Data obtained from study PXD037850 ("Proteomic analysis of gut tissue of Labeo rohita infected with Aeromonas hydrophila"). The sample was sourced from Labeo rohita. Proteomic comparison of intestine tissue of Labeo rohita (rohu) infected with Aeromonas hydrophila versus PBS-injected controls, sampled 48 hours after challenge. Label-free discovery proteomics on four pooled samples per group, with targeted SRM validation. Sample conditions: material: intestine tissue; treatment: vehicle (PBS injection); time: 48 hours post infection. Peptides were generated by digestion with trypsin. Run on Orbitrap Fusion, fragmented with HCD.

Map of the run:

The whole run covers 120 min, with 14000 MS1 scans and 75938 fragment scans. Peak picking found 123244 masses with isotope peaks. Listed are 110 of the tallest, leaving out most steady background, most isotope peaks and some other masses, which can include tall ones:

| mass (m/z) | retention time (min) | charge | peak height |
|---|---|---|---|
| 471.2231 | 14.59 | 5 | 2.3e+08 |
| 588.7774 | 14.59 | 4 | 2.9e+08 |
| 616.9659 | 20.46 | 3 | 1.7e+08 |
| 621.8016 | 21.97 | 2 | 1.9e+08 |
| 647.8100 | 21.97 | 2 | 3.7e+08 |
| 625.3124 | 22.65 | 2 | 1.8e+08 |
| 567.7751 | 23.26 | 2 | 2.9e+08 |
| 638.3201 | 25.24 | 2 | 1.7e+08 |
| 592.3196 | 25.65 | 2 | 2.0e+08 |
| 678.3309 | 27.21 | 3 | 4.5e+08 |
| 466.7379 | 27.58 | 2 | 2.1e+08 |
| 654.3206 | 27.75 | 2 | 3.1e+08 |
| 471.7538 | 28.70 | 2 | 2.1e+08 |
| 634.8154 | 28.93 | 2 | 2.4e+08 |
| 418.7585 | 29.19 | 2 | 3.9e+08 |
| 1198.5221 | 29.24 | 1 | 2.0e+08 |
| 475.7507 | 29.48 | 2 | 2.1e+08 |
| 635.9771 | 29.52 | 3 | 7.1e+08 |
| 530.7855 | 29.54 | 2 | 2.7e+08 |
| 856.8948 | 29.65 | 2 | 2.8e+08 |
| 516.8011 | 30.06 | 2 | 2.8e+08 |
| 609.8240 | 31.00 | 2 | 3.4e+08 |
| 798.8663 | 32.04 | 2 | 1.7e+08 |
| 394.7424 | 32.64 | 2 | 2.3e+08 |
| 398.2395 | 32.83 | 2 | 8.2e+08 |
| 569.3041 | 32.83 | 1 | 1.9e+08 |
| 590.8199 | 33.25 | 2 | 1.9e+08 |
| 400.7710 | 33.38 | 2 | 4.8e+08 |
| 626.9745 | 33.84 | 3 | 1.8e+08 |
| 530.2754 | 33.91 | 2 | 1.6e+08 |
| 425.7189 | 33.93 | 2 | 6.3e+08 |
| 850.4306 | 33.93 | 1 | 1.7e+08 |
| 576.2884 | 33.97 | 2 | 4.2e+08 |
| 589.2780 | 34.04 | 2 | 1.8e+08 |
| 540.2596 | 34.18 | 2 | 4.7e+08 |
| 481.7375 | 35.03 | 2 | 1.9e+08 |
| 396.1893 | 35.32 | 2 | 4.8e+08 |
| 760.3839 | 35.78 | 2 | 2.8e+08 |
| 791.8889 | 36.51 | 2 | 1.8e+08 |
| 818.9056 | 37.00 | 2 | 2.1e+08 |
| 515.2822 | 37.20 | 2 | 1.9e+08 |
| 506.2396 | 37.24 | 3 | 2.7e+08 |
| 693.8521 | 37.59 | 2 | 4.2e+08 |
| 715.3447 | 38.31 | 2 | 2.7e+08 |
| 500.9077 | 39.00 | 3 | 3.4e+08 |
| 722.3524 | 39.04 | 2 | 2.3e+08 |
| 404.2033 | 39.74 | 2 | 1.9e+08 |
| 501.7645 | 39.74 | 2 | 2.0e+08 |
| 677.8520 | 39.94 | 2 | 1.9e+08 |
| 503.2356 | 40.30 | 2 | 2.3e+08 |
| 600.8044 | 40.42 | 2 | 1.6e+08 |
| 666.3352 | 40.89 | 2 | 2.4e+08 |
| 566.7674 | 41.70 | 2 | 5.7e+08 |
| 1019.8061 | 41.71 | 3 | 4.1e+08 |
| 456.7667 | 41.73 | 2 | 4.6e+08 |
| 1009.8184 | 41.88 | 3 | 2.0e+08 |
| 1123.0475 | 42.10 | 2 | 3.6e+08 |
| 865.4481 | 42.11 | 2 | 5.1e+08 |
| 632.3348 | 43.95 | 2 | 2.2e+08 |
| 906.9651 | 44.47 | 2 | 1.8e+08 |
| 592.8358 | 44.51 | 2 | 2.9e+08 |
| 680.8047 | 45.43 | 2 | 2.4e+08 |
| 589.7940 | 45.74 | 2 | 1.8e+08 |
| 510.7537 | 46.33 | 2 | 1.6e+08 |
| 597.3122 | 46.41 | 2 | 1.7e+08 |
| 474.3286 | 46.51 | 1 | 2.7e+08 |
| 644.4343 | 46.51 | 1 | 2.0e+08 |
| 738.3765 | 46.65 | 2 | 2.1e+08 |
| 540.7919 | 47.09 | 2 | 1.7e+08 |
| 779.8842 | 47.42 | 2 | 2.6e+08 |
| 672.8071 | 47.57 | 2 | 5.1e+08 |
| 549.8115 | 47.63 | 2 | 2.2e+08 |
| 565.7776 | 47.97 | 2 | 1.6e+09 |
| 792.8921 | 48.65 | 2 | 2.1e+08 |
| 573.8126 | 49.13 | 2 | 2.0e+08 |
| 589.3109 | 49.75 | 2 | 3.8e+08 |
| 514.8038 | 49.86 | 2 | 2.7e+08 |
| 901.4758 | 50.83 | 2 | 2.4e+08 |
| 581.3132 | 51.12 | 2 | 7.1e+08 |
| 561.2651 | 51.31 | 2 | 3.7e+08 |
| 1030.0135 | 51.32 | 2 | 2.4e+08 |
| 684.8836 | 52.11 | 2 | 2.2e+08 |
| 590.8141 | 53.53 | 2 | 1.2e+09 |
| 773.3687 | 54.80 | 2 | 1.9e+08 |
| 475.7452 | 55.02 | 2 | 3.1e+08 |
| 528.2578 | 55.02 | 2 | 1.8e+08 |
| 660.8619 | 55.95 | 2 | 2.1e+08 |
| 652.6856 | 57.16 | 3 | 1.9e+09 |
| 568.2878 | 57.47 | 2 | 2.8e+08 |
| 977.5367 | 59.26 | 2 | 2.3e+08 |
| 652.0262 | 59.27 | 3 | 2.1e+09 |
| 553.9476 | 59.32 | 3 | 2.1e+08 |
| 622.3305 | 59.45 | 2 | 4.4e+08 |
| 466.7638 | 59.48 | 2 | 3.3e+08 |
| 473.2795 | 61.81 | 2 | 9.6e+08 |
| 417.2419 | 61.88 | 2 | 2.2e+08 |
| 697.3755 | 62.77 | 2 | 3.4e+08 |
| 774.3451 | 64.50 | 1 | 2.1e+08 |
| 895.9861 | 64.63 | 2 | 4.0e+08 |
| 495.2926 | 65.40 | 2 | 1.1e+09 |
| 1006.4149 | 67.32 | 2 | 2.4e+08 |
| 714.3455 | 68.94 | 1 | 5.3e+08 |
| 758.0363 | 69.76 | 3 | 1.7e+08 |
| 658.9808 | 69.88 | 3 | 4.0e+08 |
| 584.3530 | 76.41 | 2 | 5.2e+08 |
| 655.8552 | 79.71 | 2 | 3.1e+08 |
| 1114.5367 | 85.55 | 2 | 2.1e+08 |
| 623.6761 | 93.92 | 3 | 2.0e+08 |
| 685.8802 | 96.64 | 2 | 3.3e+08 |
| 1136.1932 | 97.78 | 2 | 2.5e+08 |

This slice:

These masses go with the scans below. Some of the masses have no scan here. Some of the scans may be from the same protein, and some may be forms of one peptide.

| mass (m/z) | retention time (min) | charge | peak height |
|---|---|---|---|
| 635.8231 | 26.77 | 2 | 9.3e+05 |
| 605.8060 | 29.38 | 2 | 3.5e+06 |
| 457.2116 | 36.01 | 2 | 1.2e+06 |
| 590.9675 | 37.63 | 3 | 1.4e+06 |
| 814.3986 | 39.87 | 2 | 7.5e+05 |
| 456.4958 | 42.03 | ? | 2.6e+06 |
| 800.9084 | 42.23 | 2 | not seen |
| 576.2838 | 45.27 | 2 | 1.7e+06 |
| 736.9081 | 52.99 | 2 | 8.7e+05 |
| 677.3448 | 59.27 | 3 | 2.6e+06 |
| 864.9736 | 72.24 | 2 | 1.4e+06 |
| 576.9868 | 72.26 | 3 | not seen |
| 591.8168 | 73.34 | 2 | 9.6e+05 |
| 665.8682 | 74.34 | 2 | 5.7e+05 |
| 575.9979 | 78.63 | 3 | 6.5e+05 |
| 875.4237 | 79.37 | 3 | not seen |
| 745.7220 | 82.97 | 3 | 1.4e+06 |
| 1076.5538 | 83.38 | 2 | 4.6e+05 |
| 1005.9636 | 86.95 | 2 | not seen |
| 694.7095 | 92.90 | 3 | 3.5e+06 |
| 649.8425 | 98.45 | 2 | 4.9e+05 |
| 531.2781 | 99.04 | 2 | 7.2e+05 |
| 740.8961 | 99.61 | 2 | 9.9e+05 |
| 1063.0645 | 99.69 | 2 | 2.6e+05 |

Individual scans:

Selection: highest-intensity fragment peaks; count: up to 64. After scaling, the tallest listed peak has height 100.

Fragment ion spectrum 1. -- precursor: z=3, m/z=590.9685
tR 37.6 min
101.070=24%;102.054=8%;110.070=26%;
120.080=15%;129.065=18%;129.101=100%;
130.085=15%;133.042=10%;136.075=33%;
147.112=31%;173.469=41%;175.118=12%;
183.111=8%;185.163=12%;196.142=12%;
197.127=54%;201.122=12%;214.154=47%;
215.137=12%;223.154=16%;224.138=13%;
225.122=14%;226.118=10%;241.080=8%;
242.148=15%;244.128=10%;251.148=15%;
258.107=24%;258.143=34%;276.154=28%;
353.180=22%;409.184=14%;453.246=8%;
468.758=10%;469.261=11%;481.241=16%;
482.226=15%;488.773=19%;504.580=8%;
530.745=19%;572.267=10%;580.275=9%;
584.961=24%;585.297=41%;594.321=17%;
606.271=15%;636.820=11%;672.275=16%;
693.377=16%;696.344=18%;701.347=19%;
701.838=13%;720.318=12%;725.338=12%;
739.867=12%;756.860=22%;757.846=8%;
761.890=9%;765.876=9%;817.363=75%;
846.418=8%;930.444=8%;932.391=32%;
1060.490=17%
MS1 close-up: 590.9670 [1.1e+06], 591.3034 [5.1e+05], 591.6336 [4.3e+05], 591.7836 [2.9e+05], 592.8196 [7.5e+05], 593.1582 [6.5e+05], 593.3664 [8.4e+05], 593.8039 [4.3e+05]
Proposed sequence: QIQELVKDPNTNDEK
P(correct): 0.99
Source protein: Phosphoacetylglucosamine mutase (H4Q32_021874, A0ABQ8MSH9)
Peak assignments: 101.070 is a1; 102.054 is imm(E); 129.101 is y1-H2O; 130.085 is y1-NH3; 147.112 is y1; 214.154 is a2; 224.138 is b2-H2O; 225.122 is b2-NH3; 242.148 is b2; 244.128 is int(KD); 258.107 is int(QE); 258.143 is y2-H2O; 276.154 is y2; 353.180 is b3-NH3; 409.184 is y7^2+; 468.758 is b8-H2O^2+; 469.261 is b8-H2O^2+ 13C; 481.241 is b4-H2O; 482.226 is b4-NH3; 530.745 is y9^2+; 580.275 is y10^2+; 584.961 is parent-H2O^3+; 585.297 is parent-H2O^3+ 13C; 594.321 is b5-H2O; 606.271 is y5; 636.820 is y11^2+; 701.347 is y12^2+; 720.318 is y6; 756.860 is y13-NH3^2+; 817.363 is y7; 932.391 is y8; 1060.490 is y9

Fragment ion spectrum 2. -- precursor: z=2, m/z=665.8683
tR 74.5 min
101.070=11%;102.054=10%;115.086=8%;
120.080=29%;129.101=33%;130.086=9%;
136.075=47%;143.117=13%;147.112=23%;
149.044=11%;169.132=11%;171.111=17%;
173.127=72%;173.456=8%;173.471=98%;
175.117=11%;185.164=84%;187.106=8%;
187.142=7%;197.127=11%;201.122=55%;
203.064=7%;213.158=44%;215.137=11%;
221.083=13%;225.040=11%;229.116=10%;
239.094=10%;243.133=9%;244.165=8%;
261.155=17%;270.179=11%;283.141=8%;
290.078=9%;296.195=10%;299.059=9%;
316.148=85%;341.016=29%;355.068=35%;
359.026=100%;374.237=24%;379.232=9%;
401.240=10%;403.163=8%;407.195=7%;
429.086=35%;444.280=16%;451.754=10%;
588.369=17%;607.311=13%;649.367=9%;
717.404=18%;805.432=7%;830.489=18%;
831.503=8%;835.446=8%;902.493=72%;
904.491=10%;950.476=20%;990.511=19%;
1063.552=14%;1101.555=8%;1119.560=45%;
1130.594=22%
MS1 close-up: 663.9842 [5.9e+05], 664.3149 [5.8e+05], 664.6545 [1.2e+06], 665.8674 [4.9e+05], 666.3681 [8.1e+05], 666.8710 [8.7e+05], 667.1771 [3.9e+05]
Proposed sequence: TVDIPVVTVMEK
P(correct): 0.99
Source protein: Lysosome membrane protein 2 (H4Q32_019816, A0ABQ8LMT9)
Peak assignments: 102.054 is imm(E); 129.101 is y1-H2O; 130.086 is y1-NH3; 147.112 is y1; 173.127 is a2; 201.122 is b2; 296.195 is int(PVV); 316.148 is b3; 407.195 is y3; 451.754 is y8^2+; 607.311 is y5; 805.432 is y7; 902.493 is y8; 1130.594 is y10

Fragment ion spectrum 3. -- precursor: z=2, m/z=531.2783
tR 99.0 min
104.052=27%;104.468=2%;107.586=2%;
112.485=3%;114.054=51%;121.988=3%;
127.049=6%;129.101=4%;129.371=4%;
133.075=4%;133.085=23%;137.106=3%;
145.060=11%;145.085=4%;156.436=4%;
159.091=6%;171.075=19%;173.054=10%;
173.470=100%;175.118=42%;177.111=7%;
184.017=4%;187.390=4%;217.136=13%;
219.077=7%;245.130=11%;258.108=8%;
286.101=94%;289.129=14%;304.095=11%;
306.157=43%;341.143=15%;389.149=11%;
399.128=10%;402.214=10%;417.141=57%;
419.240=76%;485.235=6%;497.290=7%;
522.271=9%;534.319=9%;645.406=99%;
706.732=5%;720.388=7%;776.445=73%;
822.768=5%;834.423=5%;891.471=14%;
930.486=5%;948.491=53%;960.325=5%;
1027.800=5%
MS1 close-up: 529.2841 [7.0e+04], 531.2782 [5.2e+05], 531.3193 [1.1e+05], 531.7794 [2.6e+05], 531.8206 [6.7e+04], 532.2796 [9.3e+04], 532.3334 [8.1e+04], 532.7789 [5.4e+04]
Proposed sequence: (ac)-AGDMLLLMR
P(correct): 0.99
Source protein: Atypical kinase COQ8A, mitochondrial (H4Q32_015006, A0ABQ8LND7)
Peak assignments: 104.052 is imm(M); 114.054 is b1; 145.060 is int(GD-CO); 171.075 is b2; 173.054 is int(GD); 175.118 is y1; 217.136 is int(ML-CO); 245.130 is int(ML); 258.108 is a3; 286.101 is b3; 289.129 is y2-NH3; 304.095 is int(GDM); 306.157 is y2; 389.149 is a4; 399.128 is b4-H2O; 402.214 is y3-NH3; 417.141 is b4; 419.240 is y3; 522.271 is parent-H2O^2+; 645.406 is y5; 776.445 is y6; 891.471 is y7; 930.486 is y8-H2O; 948.491 is y8

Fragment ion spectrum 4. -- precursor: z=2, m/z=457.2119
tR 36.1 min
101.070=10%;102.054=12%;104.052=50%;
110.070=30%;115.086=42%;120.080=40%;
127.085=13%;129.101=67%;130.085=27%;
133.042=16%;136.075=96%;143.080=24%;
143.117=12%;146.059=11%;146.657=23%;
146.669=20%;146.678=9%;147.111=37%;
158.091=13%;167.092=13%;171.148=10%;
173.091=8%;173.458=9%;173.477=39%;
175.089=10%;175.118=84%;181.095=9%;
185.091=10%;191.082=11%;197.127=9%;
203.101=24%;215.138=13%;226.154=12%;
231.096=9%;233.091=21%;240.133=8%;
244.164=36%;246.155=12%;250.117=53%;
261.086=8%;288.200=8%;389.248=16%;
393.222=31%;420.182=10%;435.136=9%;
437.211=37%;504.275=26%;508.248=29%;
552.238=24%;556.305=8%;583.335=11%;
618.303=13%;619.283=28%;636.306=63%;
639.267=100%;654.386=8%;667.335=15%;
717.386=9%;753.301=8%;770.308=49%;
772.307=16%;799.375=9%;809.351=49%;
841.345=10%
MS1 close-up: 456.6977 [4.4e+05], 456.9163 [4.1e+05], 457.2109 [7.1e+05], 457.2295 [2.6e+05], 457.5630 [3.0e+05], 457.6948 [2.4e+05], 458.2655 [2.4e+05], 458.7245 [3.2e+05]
Proposed sequence: NYQDFAR
P(correct): 0.99
Source protein: Lysosome membrane protein 2 (H4Q32_019816, A0ABQ8LMT9)
Peak assignments: 101.070 is imm(Q); 120.080 is imm(F); 136.075 is imm(Y); 158.091 is y1-NH3; 175.118 is y1; 246.155 is y2; 250.117 is a2; 261.086 is b2-NH3; 393.222 is y3; 508.248 is y4; 619.283 is y5-NH3; 636.306 is y5; 799.375 is y6
Likely also present: AAMSDFDR (2+), giving 143.080 is b2; 437.211 is y3; 552.238 is y4; 639.267 is y5; 770.308 is y6; 841.345 is y7

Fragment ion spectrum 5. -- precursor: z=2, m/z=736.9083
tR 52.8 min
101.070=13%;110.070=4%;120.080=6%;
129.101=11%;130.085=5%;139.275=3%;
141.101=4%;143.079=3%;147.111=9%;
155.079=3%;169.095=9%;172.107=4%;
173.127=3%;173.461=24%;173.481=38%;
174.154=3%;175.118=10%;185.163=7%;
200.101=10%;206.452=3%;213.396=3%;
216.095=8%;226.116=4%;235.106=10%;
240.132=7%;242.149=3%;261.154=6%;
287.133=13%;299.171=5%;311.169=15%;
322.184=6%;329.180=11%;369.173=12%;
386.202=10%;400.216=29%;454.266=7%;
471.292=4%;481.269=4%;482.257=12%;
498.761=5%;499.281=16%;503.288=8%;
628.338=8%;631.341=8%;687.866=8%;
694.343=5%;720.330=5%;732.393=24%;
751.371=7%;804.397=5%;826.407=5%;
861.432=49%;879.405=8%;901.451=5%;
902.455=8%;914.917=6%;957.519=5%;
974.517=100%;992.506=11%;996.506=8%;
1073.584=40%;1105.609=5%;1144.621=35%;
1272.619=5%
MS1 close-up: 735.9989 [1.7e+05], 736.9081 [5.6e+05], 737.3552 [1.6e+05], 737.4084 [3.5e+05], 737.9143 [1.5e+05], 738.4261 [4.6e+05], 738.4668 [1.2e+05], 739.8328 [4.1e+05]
Proposed sequence: LSQAVIETQAGSLR
P(correct): 0.99
Source protein: Atypical kinase COQ8A, mitochondrial (H4Q32_015006, A0ABQ8LND7)
Peak assignments: 101.070 is imm(Q); 172.107 is int(QA-CO); 173.127 is a2; 175.118 is y1; 200.101 is int(QA); 216.095 is int(SQ); 287.133 is int(SQA); 299.171 is int(QAV); 311.169 is b3-H2O; 329.180 is b3; 386.202 is int(SQAV); 400.216 is b4; 481.269 is b5-H2O; 482.257 is b5-NH3; 499.281 is b5; 503.288 is y5; 628.338 is y12-NH3^2+; 631.341 is y6; 732.393 is y7; 861.432 is y8; 974.517 is y9; 1073.584 is y10; 1144.621 is y11

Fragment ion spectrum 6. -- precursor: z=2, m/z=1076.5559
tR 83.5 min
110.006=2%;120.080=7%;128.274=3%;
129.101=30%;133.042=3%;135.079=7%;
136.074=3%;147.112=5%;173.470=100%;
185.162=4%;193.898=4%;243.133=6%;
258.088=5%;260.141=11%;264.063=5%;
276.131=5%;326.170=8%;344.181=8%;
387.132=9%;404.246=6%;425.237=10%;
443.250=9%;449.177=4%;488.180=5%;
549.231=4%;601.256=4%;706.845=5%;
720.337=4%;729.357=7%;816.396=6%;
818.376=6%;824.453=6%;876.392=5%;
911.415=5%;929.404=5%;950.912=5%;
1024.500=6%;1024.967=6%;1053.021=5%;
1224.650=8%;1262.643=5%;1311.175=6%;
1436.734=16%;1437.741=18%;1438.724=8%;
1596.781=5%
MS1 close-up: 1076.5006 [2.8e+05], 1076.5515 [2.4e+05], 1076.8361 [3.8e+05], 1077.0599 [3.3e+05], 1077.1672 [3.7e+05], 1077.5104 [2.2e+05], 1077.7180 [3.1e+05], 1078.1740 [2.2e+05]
Proposed sequence: none found

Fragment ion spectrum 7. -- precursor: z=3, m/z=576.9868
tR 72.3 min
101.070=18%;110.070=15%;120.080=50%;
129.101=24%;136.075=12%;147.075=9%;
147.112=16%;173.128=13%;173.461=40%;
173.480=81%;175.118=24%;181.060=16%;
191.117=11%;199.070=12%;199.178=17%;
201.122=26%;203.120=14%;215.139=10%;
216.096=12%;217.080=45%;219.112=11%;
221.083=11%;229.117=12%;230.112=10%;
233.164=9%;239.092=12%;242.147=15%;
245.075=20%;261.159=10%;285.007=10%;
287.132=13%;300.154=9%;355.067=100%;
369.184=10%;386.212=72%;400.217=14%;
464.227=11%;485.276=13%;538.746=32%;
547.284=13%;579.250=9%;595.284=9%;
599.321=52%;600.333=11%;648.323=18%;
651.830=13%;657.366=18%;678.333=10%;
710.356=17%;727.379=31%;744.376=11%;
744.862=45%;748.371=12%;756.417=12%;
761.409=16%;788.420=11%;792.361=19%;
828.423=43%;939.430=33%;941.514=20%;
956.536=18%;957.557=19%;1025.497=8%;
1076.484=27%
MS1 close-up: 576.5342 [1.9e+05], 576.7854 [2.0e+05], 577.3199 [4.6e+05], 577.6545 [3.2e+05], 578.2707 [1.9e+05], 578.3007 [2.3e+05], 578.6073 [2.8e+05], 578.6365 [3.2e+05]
Proposed sequence: LSQAFLQLTQNVPNR
P(correct): 0.99
Source protein: Phosphoacetylglucosamine mutase (H4Q32_021874, A0ABQ8MSH9)
Peak assignments: 101.070 is imm(Q); 120.080 is imm(F); 173.128 is a2; 175.118 is y1; 201.122 is b2; 287.132 is int(SQA); 369.184 is y3-NH3; 386.212 is y3; 400.217 is b4; 485.276 is y4; 547.284 is b5; 599.321 is y5; 710.356 is y6-NH3; 727.379 is y6; 788.420 is b7; 828.423 is y7; 941.514 is y8

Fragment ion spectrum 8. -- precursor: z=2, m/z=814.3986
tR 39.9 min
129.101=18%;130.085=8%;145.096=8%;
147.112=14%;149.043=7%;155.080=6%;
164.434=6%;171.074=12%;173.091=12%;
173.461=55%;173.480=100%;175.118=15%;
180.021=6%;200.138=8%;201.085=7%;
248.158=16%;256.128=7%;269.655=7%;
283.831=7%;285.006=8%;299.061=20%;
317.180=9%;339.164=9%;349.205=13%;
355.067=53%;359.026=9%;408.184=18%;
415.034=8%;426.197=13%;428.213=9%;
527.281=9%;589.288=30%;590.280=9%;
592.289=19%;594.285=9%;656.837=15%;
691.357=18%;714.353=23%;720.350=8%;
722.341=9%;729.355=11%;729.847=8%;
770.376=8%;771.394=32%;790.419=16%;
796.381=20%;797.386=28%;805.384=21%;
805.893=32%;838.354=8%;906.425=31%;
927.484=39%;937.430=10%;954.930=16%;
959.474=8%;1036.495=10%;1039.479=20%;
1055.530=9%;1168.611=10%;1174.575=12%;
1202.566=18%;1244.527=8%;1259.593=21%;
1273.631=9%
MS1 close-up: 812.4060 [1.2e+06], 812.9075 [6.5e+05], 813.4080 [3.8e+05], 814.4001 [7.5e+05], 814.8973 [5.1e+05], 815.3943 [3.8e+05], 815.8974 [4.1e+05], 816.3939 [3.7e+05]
Proposed sequence: AEDGSLQHVVNETTK
P(correct): 0.99
Source protein: 26S proteasome regulatory subunit 6A (H4Q32_001436, A0ABQ8MI62)
Peak assignments: 129.101 is y1-H2O; 130.085 is y1-NH3; 147.112 is y1; 173.091 is a2; 201.085 is b2; 248.158 is y2; 349.205 is y3; 592.289 is y5; 656.837 is y12^2+; 691.357 is y6; 714.353 is y13^2+; 790.419 is y7; 805.384 is parent-H2O^2+; 805.893 is parent-H2O^2+ 13C; 838.354 is b8; 927.484 is y8; 937.430 is b9; 1036.495 is b10; 1055.530 is y9; 1168.611 is y10

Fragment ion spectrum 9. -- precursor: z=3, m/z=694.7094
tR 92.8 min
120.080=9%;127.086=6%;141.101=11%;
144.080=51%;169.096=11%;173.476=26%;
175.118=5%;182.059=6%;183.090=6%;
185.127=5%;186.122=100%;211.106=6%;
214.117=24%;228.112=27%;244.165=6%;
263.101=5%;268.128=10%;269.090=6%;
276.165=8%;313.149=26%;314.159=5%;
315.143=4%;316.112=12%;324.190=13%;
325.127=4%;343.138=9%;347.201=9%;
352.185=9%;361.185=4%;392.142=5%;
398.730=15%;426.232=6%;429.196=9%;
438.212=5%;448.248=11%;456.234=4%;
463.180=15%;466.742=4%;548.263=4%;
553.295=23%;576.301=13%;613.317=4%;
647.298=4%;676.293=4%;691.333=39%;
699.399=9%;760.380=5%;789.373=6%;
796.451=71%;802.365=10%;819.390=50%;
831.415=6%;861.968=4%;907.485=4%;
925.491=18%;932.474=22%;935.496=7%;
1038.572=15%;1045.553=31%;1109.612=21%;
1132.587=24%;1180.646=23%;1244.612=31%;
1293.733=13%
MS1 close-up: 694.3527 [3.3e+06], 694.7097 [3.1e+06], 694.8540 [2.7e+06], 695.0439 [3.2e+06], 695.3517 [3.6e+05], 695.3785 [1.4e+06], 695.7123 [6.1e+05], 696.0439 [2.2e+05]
Proposed sequence: NVFDEAILAALEPPETKPK
P(correct): 0.99
Source protein: a variant or close relative of Cell division control protein 42 homolog (ROHU_006490, A0A498MTB3)
Peak assignments: 120.080 is imm(F); 186.122 is a2; 214.117 is b2; 244.165 is y2; 316.112 is int(DEA); 361.185 is b3; 392.142 is int(FDE); 398.730 is y7^2+; 429.196 is int(DEAI); 463.180 is int(FDEA); 553.295 is int(PPETK); 676.293 is b6; 699.399 is y6; 789.373 is b7; 796.451 is y7; 907.485 is y8-H2O; 925.491 is y8; 1038.572 is y9; 1109.612 is y10; 1180.646 is y11; 1293.733 is y12

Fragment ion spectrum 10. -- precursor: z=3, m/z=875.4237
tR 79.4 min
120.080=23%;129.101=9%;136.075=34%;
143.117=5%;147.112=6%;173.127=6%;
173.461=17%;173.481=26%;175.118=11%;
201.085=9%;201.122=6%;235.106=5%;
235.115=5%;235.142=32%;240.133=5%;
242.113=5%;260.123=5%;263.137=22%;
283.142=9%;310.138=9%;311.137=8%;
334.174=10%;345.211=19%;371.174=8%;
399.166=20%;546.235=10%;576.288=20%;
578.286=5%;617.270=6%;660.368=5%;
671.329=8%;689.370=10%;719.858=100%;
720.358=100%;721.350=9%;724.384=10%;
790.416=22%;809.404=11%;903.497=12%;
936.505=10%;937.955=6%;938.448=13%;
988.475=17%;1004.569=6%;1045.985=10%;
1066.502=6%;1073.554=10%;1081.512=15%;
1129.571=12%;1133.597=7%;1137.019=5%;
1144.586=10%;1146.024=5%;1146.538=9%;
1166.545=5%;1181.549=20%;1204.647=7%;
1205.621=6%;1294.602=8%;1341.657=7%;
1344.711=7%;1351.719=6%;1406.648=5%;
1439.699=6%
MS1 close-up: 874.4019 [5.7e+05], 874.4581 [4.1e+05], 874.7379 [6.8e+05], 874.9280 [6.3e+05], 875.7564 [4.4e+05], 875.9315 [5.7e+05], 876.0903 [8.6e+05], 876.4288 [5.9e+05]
Proposed sequence: VYAEADTQESADSLAHEVSLAVYR
P(correct): 0.90
Source protein: Phosphoacetylglucosamine mutase (H4Q32_021874, A0ABQ8MSH9)
Peak assignments: 136.075 is imm(Y); 175.118 is y1; 235.142 is a2; 263.137 is b2; 334.174 is b3; 809.404 is y15^2+; 936.505 is y8; 937.955 is y17^2+; 988.475 is y18^2+; 1045.985 is y19^2+; 1073.554 is y9; 1081.512 is y20^2+; 1137.019 is y21-H2O^2+; 1144.586 is y10; 1146.024 is y21^2+; 1181.549 is y22^2+; 1344.711 is y12

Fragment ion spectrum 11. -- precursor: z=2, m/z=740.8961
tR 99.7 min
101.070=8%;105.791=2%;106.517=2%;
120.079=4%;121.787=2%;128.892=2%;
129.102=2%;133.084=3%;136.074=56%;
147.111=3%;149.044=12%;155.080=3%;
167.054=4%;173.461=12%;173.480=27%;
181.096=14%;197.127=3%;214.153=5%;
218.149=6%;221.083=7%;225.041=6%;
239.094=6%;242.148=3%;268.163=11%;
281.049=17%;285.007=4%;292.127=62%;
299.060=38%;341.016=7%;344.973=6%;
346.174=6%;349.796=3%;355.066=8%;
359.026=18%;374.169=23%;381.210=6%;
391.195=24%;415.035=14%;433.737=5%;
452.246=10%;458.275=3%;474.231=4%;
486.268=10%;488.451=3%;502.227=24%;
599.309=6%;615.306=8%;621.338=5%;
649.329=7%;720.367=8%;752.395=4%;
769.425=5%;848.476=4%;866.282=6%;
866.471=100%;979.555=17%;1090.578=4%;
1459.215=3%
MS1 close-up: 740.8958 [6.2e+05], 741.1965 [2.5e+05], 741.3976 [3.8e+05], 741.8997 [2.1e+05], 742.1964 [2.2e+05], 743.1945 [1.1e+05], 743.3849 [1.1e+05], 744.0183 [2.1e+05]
Proposed sequence: (pyro)-QVYQLPGLFAYAK
P(correct): 0.99
Source protein: 26S proteasome regulatory subunit 6A (H4Q32_001436, A0ABQ8MI62)
Peak assignments: 101.070 is imm(Q); 120.079 is imm(F); 129.102 is y1-H2O; 136.074 is imm(Y); 147.111 is y1; 155.080 is int(PG); 214.153 is int(QL-CO); 218.149 is y2; 242.148 is int(QL); 268.163 is int(LPG); 292.127 is int(YQ); 346.174 is a3; 374.169 is b3; 381.210 is y3; 391.195 is int(VYQ); 433.737 is y8^2+; 452.246 is y4; 474.231 is a4; 486.268 is int(PGLFA); 502.227 is b4; 599.309 is y5; 615.306 is b5; 649.329 is int(PGLFAY); 752.395 is y7-NH3; 769.425 is y7; 866.471 is y8; 979.555 is y9; 1090.578 is y10-NH3

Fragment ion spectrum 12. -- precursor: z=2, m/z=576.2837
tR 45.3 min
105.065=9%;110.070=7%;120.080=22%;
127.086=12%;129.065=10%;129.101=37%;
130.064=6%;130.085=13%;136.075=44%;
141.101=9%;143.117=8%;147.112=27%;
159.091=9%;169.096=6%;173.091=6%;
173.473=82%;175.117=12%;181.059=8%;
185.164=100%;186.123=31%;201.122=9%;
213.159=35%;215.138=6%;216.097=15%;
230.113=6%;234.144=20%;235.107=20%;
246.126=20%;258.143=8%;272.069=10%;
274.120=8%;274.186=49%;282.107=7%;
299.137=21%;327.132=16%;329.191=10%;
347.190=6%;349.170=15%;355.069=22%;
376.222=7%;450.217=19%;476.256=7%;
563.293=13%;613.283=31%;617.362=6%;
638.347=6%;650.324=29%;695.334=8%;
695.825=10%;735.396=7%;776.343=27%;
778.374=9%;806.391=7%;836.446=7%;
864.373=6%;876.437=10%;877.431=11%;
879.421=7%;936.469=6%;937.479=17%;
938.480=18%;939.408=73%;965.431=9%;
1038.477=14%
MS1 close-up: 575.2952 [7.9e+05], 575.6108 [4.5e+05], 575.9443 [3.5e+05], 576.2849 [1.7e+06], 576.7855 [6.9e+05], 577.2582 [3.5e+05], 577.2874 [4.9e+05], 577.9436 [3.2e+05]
Proposed sequence: IVYYYTDSK
P(correct): 0.99
Source protein: Phosphoacetylglucosamine mutase (H4Q32_021874, A0ABQ8MSH9)
Peak assignments: 129.101 is y1-H2O; 130.085 is y1-NH3; 136.075 is imm(Y); 147.112 is y1; 185.164 is a2; 213.159 is b2; 234.144 is y2; 349.170 is y3; 376.222 is b3; 450.217 is y4; 613.283 is y5; 776.343 is y6; 939.408 is y7; 1038.477 is y8

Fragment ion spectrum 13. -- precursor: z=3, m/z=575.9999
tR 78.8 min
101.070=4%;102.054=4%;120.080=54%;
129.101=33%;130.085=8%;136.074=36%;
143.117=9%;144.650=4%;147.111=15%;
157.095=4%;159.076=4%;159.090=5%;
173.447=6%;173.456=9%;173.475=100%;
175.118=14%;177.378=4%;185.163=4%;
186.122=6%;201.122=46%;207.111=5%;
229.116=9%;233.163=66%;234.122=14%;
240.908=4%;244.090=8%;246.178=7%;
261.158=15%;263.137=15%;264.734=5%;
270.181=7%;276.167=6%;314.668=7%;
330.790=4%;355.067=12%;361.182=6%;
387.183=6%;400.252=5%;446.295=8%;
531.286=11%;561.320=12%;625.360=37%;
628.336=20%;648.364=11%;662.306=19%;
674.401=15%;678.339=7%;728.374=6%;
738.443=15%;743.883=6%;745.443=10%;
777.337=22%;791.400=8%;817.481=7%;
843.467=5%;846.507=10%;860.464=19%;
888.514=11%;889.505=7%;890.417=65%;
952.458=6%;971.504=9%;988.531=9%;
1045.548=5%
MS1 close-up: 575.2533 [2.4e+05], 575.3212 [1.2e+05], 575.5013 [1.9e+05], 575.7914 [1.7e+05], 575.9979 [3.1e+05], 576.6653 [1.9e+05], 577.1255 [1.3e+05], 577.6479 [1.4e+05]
Proposed sequence: KAVTPAGLQDAIDSLVK
P(correct): 0.90
Source protein: Phosphoacetylglucosamine mutase (H4Q32_021874, A0ABQ8MSH9)
Peak assignments: 101.070 is imm(Q); 129.101 is y1-H2O; 130.085 is y1-NH3; 147.111 is y1; 246.178 is y2; 400.252 is b4; 446.295 is y4; 561.320 is y5; 625.360 is b7; 674.401 is y6; 738.443 is b8; 745.443 is y7; 860.464 is y8; 971.504 is y9-NH3; 988.531 is y9

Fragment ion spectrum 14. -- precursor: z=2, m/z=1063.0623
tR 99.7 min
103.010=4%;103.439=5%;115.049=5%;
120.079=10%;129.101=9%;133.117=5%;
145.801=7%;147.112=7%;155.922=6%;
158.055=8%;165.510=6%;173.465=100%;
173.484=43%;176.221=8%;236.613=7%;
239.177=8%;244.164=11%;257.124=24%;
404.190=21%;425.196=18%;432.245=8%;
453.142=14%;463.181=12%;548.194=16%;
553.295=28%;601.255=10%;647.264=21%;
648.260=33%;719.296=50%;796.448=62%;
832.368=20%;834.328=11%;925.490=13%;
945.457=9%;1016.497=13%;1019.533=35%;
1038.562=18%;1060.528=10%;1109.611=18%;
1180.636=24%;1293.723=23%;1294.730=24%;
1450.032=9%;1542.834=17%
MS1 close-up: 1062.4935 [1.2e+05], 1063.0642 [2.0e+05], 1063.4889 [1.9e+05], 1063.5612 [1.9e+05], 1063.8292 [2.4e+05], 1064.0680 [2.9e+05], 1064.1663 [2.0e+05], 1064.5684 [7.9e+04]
Relative to scan 9, the neutral mass is about 43.00 Da heavier. Shared peaks include that scan's y2, y7, y8, y9, y10, y11 and y12. Moved by the same mass: scan 9's b2 to 257.124, b3 to 404.190, b6 to 719.296, b7 to 832.368.
Proposed sequence: (carb)-NVFDEAILAALEPPETKPK
P(correct): 0.90
Source protein: a variant or close relative of Cell division control protein 42 homolog (ROHU_006490, A0A498MTB3)
Peak assignments: 120.079 is imm(F); 129.101 is y1-H2O; 147.112 is y1; 158.055 is b1; 244.164 is y2; 257.124 is b2; 404.190 is b3; 425.196 is int(PPET); 463.181 is int(FDEA); 553.295 is int(PPETK); 648.260 is b5; 719.296 is b6; 796.448 is y7; 832.368 is b7; 925.490 is y8; 945.457 is b8; 1016.497 is b9; 1038.562 is y9; 1109.611 is y10; 1180.636 is y11; 1293.723 is y12; 1294.730 is y12 13C

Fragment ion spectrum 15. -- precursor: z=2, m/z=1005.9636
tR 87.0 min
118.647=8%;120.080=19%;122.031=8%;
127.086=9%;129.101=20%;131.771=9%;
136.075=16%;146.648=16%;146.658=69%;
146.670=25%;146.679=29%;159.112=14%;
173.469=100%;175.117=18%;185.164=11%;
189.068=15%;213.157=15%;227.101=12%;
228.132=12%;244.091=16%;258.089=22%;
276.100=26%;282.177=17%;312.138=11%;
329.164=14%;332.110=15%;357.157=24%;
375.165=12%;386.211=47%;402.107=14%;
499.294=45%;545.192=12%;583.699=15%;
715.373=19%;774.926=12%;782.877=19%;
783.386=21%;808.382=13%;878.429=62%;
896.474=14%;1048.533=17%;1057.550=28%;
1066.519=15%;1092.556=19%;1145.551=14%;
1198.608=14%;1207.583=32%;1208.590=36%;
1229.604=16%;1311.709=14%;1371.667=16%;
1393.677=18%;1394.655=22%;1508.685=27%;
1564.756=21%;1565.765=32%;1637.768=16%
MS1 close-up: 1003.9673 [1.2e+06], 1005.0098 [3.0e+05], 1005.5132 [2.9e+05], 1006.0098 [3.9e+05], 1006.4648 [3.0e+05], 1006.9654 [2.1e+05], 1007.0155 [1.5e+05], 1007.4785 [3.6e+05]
Proposed sequence: GMSVQDWDTIYTDLPNR
P(correct): 0.99
Source protein: Phosphoacetylglucosamine mutase (H4Q32_021874, A0ABQ8MSH9)
Peak assignments: 136.075 is imm(Y); 175.117 is y1; 189.068 is b2; 258.089 is b3-H2O; 276.100 is b3; 357.157 is b4-H2O; 375.165 is b4; 386.211 is y3; 499.294 is y4; 545.192 is int(QDWD); 715.373 is y6; 878.429 is y7; 1092.556 is y9; 1207.583 is y10; 1208.590 is y10 13C; 1393.677 is y11; 1508.685 is y12

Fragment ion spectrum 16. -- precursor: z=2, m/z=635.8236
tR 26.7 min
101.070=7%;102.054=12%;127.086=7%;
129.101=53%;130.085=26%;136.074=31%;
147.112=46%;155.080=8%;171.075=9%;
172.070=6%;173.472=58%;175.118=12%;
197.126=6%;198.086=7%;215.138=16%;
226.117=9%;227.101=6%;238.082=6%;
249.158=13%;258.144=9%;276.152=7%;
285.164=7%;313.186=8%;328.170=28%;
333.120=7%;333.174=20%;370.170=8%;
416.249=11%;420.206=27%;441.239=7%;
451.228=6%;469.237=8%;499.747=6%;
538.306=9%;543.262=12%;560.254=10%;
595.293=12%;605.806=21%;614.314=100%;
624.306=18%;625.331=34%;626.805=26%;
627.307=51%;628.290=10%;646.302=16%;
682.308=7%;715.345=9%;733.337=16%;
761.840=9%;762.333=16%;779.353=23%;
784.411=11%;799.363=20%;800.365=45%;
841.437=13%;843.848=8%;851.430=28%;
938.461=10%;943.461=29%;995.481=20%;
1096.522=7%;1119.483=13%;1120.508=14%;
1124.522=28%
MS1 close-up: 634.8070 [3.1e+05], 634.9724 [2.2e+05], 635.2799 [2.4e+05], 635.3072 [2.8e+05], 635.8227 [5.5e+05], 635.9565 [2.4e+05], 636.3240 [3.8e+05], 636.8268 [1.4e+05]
Proposed sequence: (carb)-QRPISPESGEK
P(correct): 0.90
Source protein: a variant or close relative of Cell division control protein 42 homolog (ROHU_006490, A0A498MTB3)
Peak assignments: 101.070 is imm(Q); 102.054 is imm(E); 129.101 is y1-H2O; 130.085 is y1-NH3; 147.112 is y1; 172.070 is b1; 258.144 is y2-H2O; 276.152 is y2; 328.170 is b2; 333.174 is y3; 420.206 is y4; 538.306 is b4; 625.331 is b5; 627.307 is parent-NH3^2+; 628.290 is y6-H2O; 646.302 is y6; 733.337 is y7; 851.430 is b7; 938.461 is b8; 943.461 is y9; 995.481 is b9; 1096.522 is a10; 1124.522 is b10

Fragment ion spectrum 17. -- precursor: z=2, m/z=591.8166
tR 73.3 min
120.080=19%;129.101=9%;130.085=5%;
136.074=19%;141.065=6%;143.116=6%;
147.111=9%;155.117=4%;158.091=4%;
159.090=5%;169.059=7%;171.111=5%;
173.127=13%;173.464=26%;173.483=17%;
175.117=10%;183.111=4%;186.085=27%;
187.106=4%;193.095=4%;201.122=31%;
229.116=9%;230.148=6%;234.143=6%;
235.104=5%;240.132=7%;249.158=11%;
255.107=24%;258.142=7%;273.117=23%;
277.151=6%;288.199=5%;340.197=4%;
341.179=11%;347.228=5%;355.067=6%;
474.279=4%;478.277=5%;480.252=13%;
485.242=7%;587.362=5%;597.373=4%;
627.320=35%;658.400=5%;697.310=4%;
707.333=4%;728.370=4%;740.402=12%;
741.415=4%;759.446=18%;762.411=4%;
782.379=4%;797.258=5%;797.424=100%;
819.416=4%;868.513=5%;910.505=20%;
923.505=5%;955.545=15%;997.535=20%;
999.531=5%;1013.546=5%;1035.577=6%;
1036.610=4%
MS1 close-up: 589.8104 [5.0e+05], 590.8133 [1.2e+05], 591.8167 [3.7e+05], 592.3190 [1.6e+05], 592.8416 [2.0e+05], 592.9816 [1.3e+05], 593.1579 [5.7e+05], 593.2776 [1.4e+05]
Proposed sequence: ANSIGIFGTFR
P(correct): 0.99
Source protein: Lysosome membrane protein 2 (H4Q32_019816, A0ABQ8LMT9)
Peak assignments: 120.080 is imm(F); 143.116 is int(IG-CO); 158.091 is a2; 169.059 is b2-NH3; 171.111 is int(IG); 173.127 is int(SI-CO); 175.117 is y1; 183.111 is int(SI-H2O); 186.085 is b2; 201.122 is int(SI); 240.132 is int(SIG-H2O); 255.107 is b3-H2O; 258.142 is int(SIG); 273.117 is b3; 480.252 is y4; 627.320 is y5; 740.402 is y6; 797.424 is y7; 910.505 is y8; 997.535 is y9

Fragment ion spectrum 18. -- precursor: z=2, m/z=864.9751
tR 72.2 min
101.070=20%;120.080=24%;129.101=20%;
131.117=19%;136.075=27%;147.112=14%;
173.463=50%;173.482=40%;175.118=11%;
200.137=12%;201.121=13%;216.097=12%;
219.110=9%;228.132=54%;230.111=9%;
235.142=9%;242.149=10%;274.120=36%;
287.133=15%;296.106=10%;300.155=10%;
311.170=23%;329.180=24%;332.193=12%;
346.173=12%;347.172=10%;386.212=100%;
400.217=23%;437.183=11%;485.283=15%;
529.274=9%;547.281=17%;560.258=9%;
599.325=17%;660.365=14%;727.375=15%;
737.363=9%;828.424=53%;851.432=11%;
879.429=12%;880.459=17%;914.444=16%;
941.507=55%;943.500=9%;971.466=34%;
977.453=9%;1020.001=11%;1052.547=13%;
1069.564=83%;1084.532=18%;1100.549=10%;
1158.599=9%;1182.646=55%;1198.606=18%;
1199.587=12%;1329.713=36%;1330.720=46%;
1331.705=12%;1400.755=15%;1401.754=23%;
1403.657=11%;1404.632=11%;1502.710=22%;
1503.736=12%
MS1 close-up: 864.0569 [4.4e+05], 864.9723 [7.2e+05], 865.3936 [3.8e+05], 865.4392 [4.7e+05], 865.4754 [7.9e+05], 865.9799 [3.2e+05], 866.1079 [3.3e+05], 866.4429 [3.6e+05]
Same neutral mass as scan 7, in a different charge state and at about the same time. The peaks in common include that scan's b5, y1, y3, y4, y5, y6, y7 and y8.
Proposed sequence: LSQAFLQLTQNVPNR
P(correct): 0.99
Source protein: Phosphoacetylglucosamine mutase (H4Q32_021874, A0ABQ8MSH9)
Peak assignments: 101.070 is imm(Q); 120.080 is imm(F); 175.118 is y1; 201.121 is b2; 216.097 is int(SQ); 219.110 is int(AF); 230.111 is int(TQ); 242.149 is int(LQ); 287.133 is int(SQA); 311.170 is b3-H2O; 329.180 is b3; 332.193 is int(AFL); 386.212 is y3; 400.217 is b4; 485.283 is y4; 529.274 is b5-H2O; 547.281 is b5; 599.325 is y5; 660.365 is b6; 727.375 is y6; 828.424 is y7; 941.507 is y8; 1052.547 is y9-NH3; 1069.564 is y9; 1182.646 is y10; 1329.713 is y11; 1330.720 is y11 13C; 1400.755 is y12; 1401.754 is y12 13C

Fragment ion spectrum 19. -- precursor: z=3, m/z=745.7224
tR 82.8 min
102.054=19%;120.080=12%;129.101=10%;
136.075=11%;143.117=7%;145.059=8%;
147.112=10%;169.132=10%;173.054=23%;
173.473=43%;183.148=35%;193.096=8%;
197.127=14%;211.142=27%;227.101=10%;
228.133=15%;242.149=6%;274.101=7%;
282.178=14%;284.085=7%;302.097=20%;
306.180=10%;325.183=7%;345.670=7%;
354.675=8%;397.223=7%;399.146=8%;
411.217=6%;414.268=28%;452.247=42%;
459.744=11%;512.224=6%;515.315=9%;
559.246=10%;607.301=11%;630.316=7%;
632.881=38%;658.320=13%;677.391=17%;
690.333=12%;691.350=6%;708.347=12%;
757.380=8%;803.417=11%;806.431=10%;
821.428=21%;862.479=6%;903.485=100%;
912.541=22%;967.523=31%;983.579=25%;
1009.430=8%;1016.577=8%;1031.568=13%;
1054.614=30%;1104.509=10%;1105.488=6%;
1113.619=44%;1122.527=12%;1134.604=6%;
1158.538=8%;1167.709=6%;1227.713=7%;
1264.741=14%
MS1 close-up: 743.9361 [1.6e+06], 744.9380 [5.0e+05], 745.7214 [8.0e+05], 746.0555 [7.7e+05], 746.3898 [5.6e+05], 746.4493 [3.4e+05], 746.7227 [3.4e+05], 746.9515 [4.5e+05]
Proposed sequence: DGEPVIC(cam)HTLPLPEGFQVVK
P(correct): 0.99
Source protein: Transcriptional repressor CTCF (H4Q32_013868, A0ABQ8LUD6)
Peak assignments: 102.054 is imm(E); 120.080 is imm(F); 129.101 is y1-H2O; 145.059 is a2; 147.112 is y1; 173.054 is b2; 274.101 is a3; 284.085 is b3-H2O; 302.097 is b3; 399.146 is b4; 452.247 is y8^2+; 512.224 is int(IC(cam)HT); 559.246 is int(PEGFQ); 607.301 is int(PVIC(cam)H); 677.391 is y6; 708.347 is int(PVIC(cam)HT); 806.431 is y7; 903.485 is y8; 967.523 is y17^2+; 1009.430 is b9; 1016.577 is y9; 1104.509 is b10-H2O; 1113.619 is y10
Likely also present: LNPLAAGLNLTPGLK (2+), giving 228.133 is b2; 325.183 is b3; 414.268 is y4; 515.315 is y5; 912.541 is y9; 983.579 is y10; 1054.614 is y11

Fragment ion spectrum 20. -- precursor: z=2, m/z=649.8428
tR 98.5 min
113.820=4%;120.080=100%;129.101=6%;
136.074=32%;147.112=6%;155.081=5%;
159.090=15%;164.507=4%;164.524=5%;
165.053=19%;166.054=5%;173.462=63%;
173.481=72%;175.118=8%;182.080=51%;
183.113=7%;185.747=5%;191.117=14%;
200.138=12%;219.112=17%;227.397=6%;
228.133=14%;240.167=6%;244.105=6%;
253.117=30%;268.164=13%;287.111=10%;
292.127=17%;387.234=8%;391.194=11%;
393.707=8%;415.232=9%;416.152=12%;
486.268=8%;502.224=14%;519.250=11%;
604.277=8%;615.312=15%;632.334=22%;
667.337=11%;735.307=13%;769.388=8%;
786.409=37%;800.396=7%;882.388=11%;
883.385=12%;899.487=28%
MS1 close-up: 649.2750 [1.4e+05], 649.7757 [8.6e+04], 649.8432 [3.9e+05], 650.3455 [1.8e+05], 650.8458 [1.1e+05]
Proposed sequence: QVYQLPGLFAY
P(correct): 0.99
Source protein: 26S proteasome regulatory subunit 6A (H4Q32_001436, A0ABQ8MI62)
Peak assignments: 120.080 is imm(F); 136.074 is imm(Y); 155.081 is int(PG); 182.080 is y1; 191.117 is int(FA-CO); 200.138 is a2; 219.112 is int(FA); 228.133 is b2; 253.117 is y2; 268.164 is int(LPG); 292.127 is int(YQ); 391.194 is b3; 415.232 is int(PGLF); 486.268 is int(PGLFA); 502.224 is b4-NH3; 519.250 is b4; 615.312 is b5-NH3; 632.334 is b5; 667.337 is y6; 769.388 is b7-NH3; 786.409 is b7; 899.487 is b8

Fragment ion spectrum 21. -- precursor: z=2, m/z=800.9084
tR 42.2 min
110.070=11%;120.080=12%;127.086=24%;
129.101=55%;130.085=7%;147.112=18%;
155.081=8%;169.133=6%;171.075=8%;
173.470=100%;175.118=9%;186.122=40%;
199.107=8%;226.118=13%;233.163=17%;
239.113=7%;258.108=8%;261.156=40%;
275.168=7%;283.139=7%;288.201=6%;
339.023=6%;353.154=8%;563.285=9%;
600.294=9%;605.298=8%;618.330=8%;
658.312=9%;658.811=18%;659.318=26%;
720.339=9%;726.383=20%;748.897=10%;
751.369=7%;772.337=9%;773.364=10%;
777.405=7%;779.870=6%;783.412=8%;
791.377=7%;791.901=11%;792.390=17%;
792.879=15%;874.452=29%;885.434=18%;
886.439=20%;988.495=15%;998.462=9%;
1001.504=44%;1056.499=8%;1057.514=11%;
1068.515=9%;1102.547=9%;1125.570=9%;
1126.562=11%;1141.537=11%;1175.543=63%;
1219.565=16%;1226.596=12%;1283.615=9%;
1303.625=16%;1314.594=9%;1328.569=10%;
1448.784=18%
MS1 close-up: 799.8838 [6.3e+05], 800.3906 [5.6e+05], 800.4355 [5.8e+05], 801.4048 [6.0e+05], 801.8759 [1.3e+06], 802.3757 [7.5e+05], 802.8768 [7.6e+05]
Proposed sequence: TPVSNTPQASPAFQR
P(correct): 0.80
Next best: something else - 0.20
Source protein: Tectonin beta-propeller repeat-containing 1-like protein (ROHU_012299, A0A498LFC4), if the peptide is right
Peak assignments: 120.080 is imm(F); 175.118 is y1; 199.107 is b2; 600.294 is b6; 618.330 is y5; 791.901 is parent-H2O^2+; 792.390 is parent-NH3^2+; 886.439 is y8-H2O; 1001.504 is y9; 1102.547 is y10; 1303.625 is y12

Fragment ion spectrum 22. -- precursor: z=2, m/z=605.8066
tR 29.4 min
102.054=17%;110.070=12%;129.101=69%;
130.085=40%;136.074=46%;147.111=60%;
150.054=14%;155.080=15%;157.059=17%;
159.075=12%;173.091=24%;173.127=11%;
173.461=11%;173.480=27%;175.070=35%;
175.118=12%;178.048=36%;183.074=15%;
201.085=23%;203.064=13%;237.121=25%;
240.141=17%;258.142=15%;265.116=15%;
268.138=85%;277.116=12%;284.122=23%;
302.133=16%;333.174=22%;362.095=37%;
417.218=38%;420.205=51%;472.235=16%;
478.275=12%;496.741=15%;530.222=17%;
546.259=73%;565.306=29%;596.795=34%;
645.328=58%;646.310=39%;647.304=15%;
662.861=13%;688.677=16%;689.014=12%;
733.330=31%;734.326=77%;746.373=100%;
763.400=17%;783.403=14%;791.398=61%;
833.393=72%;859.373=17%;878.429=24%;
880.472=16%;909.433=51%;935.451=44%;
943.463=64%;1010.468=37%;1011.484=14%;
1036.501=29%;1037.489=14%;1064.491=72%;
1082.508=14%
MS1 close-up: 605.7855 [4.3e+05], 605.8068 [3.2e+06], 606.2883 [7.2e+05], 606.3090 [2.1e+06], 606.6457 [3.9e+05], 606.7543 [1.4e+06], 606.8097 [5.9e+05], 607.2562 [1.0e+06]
Against scan 16, the neutral mass is about 60.03 Da lighter. Shared peaks include that scan's y1, y3, y4, y7 and y9. Moved by the same mass: that scan's b2 to 268.138, b4 to 478.275, b5 to 565.306, b7 to 791.398, b8 to 878.429.
Proposed sequence: (pyro)-QRPISPESGEK
P(correct): 0.99
Source protein: a variant or close relative of Cell division control protein 42 homolog (ROHU_006490, A0A498MTB3)
Peak assignments: 102.054 is imm(E); 129.101 is y1-H2O; 130.085 is y1-NH3; 147.111 is y1; 240.141 is a2; 258.142 is y2-H2O; 268.138 is b2; 333.174 is y3; 420.205 is y4; 472.235 is y9^2+; 478.275 is b4; 565.306 is b5; 596.795 is parent-H2O^2+; 645.328 is b6-NH3; 733.330 is y7; 763.400 is a7; 791.398 is b7; 878.429 is b8; 935.451 is b9; 943.463 is y9; 1036.501 is a10; 1064.491 is b10
Likely also present: EATYTVEGGQR (2+), giving 175.118 is y1; 201.085 is b2; 302.133 is b3; 417.218 is y4; 546.259 is y5; 746.373 is y7; 909.433 is y8

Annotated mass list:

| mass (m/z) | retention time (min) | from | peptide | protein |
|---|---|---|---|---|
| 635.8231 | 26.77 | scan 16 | (carb)-QRPISPESGEK | a variant or close relative of Cell division control protein 42 homolog (A0A498MTB3) |
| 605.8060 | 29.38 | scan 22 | (pyro)-QRPISPESGEK | a variant or close relative of Cell division control protein 42 homolog (A0A498MTB3) |
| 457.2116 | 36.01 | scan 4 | NYQDFAR | Lysosome membrane protein 2 (A0ABQ8LMT9) |
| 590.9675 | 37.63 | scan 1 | QIQELVKDPNTNDEK | Phosphoacetylglucosamine mutase (A0ABQ8MSH9) |
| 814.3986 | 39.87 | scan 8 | AEDGSLQHVVNETTK | 26S proteasome regulatory subunit 6A (A0ABQ8MI62) |
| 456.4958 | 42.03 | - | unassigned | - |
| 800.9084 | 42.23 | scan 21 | TPVSNTPQASPAFQR (uncertain) | Tectonin beta-propeller repeat-containing 1-like protein (A0A498LFC4), if the peptide is right |
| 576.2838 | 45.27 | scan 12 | IVYYYTDSK | Phosphoacetylglucosamine mutase (A0ABQ8MSH9) |
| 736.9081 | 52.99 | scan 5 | LSQAVIETQAGSLR | Atypical kinase COQ8A, mitochondrial (A0ABQ8LND7) |
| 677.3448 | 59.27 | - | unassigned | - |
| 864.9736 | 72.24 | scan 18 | LSQAFLQLTQNVPNR | Phosphoacetylglucosamine mutase (A0ABQ8MSH9) |
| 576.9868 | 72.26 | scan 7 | LSQAFLQLTQNVPNR | Phosphoacetylglucosamine mutase (A0ABQ8MSH9) |
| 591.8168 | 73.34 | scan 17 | ANSIGIFGTFR | Lysosome membrane protein 2 (A0ABQ8LMT9) |
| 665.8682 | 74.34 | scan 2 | TVDIPVVTVMEK | Lysosome membrane protein 2 (A0ABQ8LMT9) |
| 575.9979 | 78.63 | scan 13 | KAVTPAGLQDAIDSLVK | Phosphoacetylglucosamine mutase (A0ABQ8MSH9) |
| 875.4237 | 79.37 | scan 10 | VYAEADTQESADSLAHEVSLAVYR | Phosphoacetylglucosamine mutase (A0ABQ8MSH9) |
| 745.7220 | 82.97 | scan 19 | DGEPVIC(cam)HTLPLPEGFQVVK | Transcriptional repressor CTCF (A0ABQ8LUD6) |
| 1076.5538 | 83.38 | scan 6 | unassigned | - |
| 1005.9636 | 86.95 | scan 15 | GMSVQDWDTIYTDLPNR | Phosphoacetylglucosamine mutase (A0ABQ8MSH9) |
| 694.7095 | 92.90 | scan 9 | NVFDEAILAALEPPETKPK | a variant or close relative of Cell division control protein 42 homolog (A0A498MTB3) |
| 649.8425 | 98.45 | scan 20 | QVYQLPGLFAY | 26S proteasome regulatory subunit 6A (A0ABQ8MI62) |
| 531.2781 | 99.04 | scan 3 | (ac)-AGDMLLLMR | Atypical kinase COQ8A, mitochondrial (A0ABQ8LND7) |
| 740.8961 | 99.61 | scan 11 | (pyro)-QVYQLPGLFAYAK | 26S proteasome regulatory subunit 6A (A0ABQ8MI62) |
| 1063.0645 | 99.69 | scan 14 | (carb)-NVFDEAILAALEPPETKPK | a variant or close relative of Cell division control protein 42 homolog (A0A498MTB3) |

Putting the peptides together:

- Scans 1, 7, 10, 12, 13, 15 and 18: 6 peptides of Phosphoacetylglucosamine mutase (H4Q32_021874, A0ABQ8MSH9). These scans cover residues 188-202, 283-291, 387-401, 437-453, 473-489 and 509-532 of its 545 residues.
- Scans 2, 4 and 17: 3 peptides of Lysosome membrane protein 2 (H4Q32_019816, A0ABQ8LMT9). These scans cover residues 169-180, 197-207 and 255-261 of its 513 residues.
- Scans 3 and 5: 2 peptides of Atypical kinase COQ8A, mitochondrial (H4Q32_015006, A0ABQ8LND7). These scans cover residues 2-10 and 15-28 of its 655 residues.
- Scans 8, 11 and 20: 3 peptides of 26S proteasome regulatory subunit 6A (H4Q32_001436, A0ABQ8MI62). These scans cover residues 36-48 and 98-112 of its 681 residues.
- Scans 9, 14, 16 and 22: 2 peptides of Cell division control protein 42 homolog (ROHU_006490, A0A498MTB3) or of its close relatives.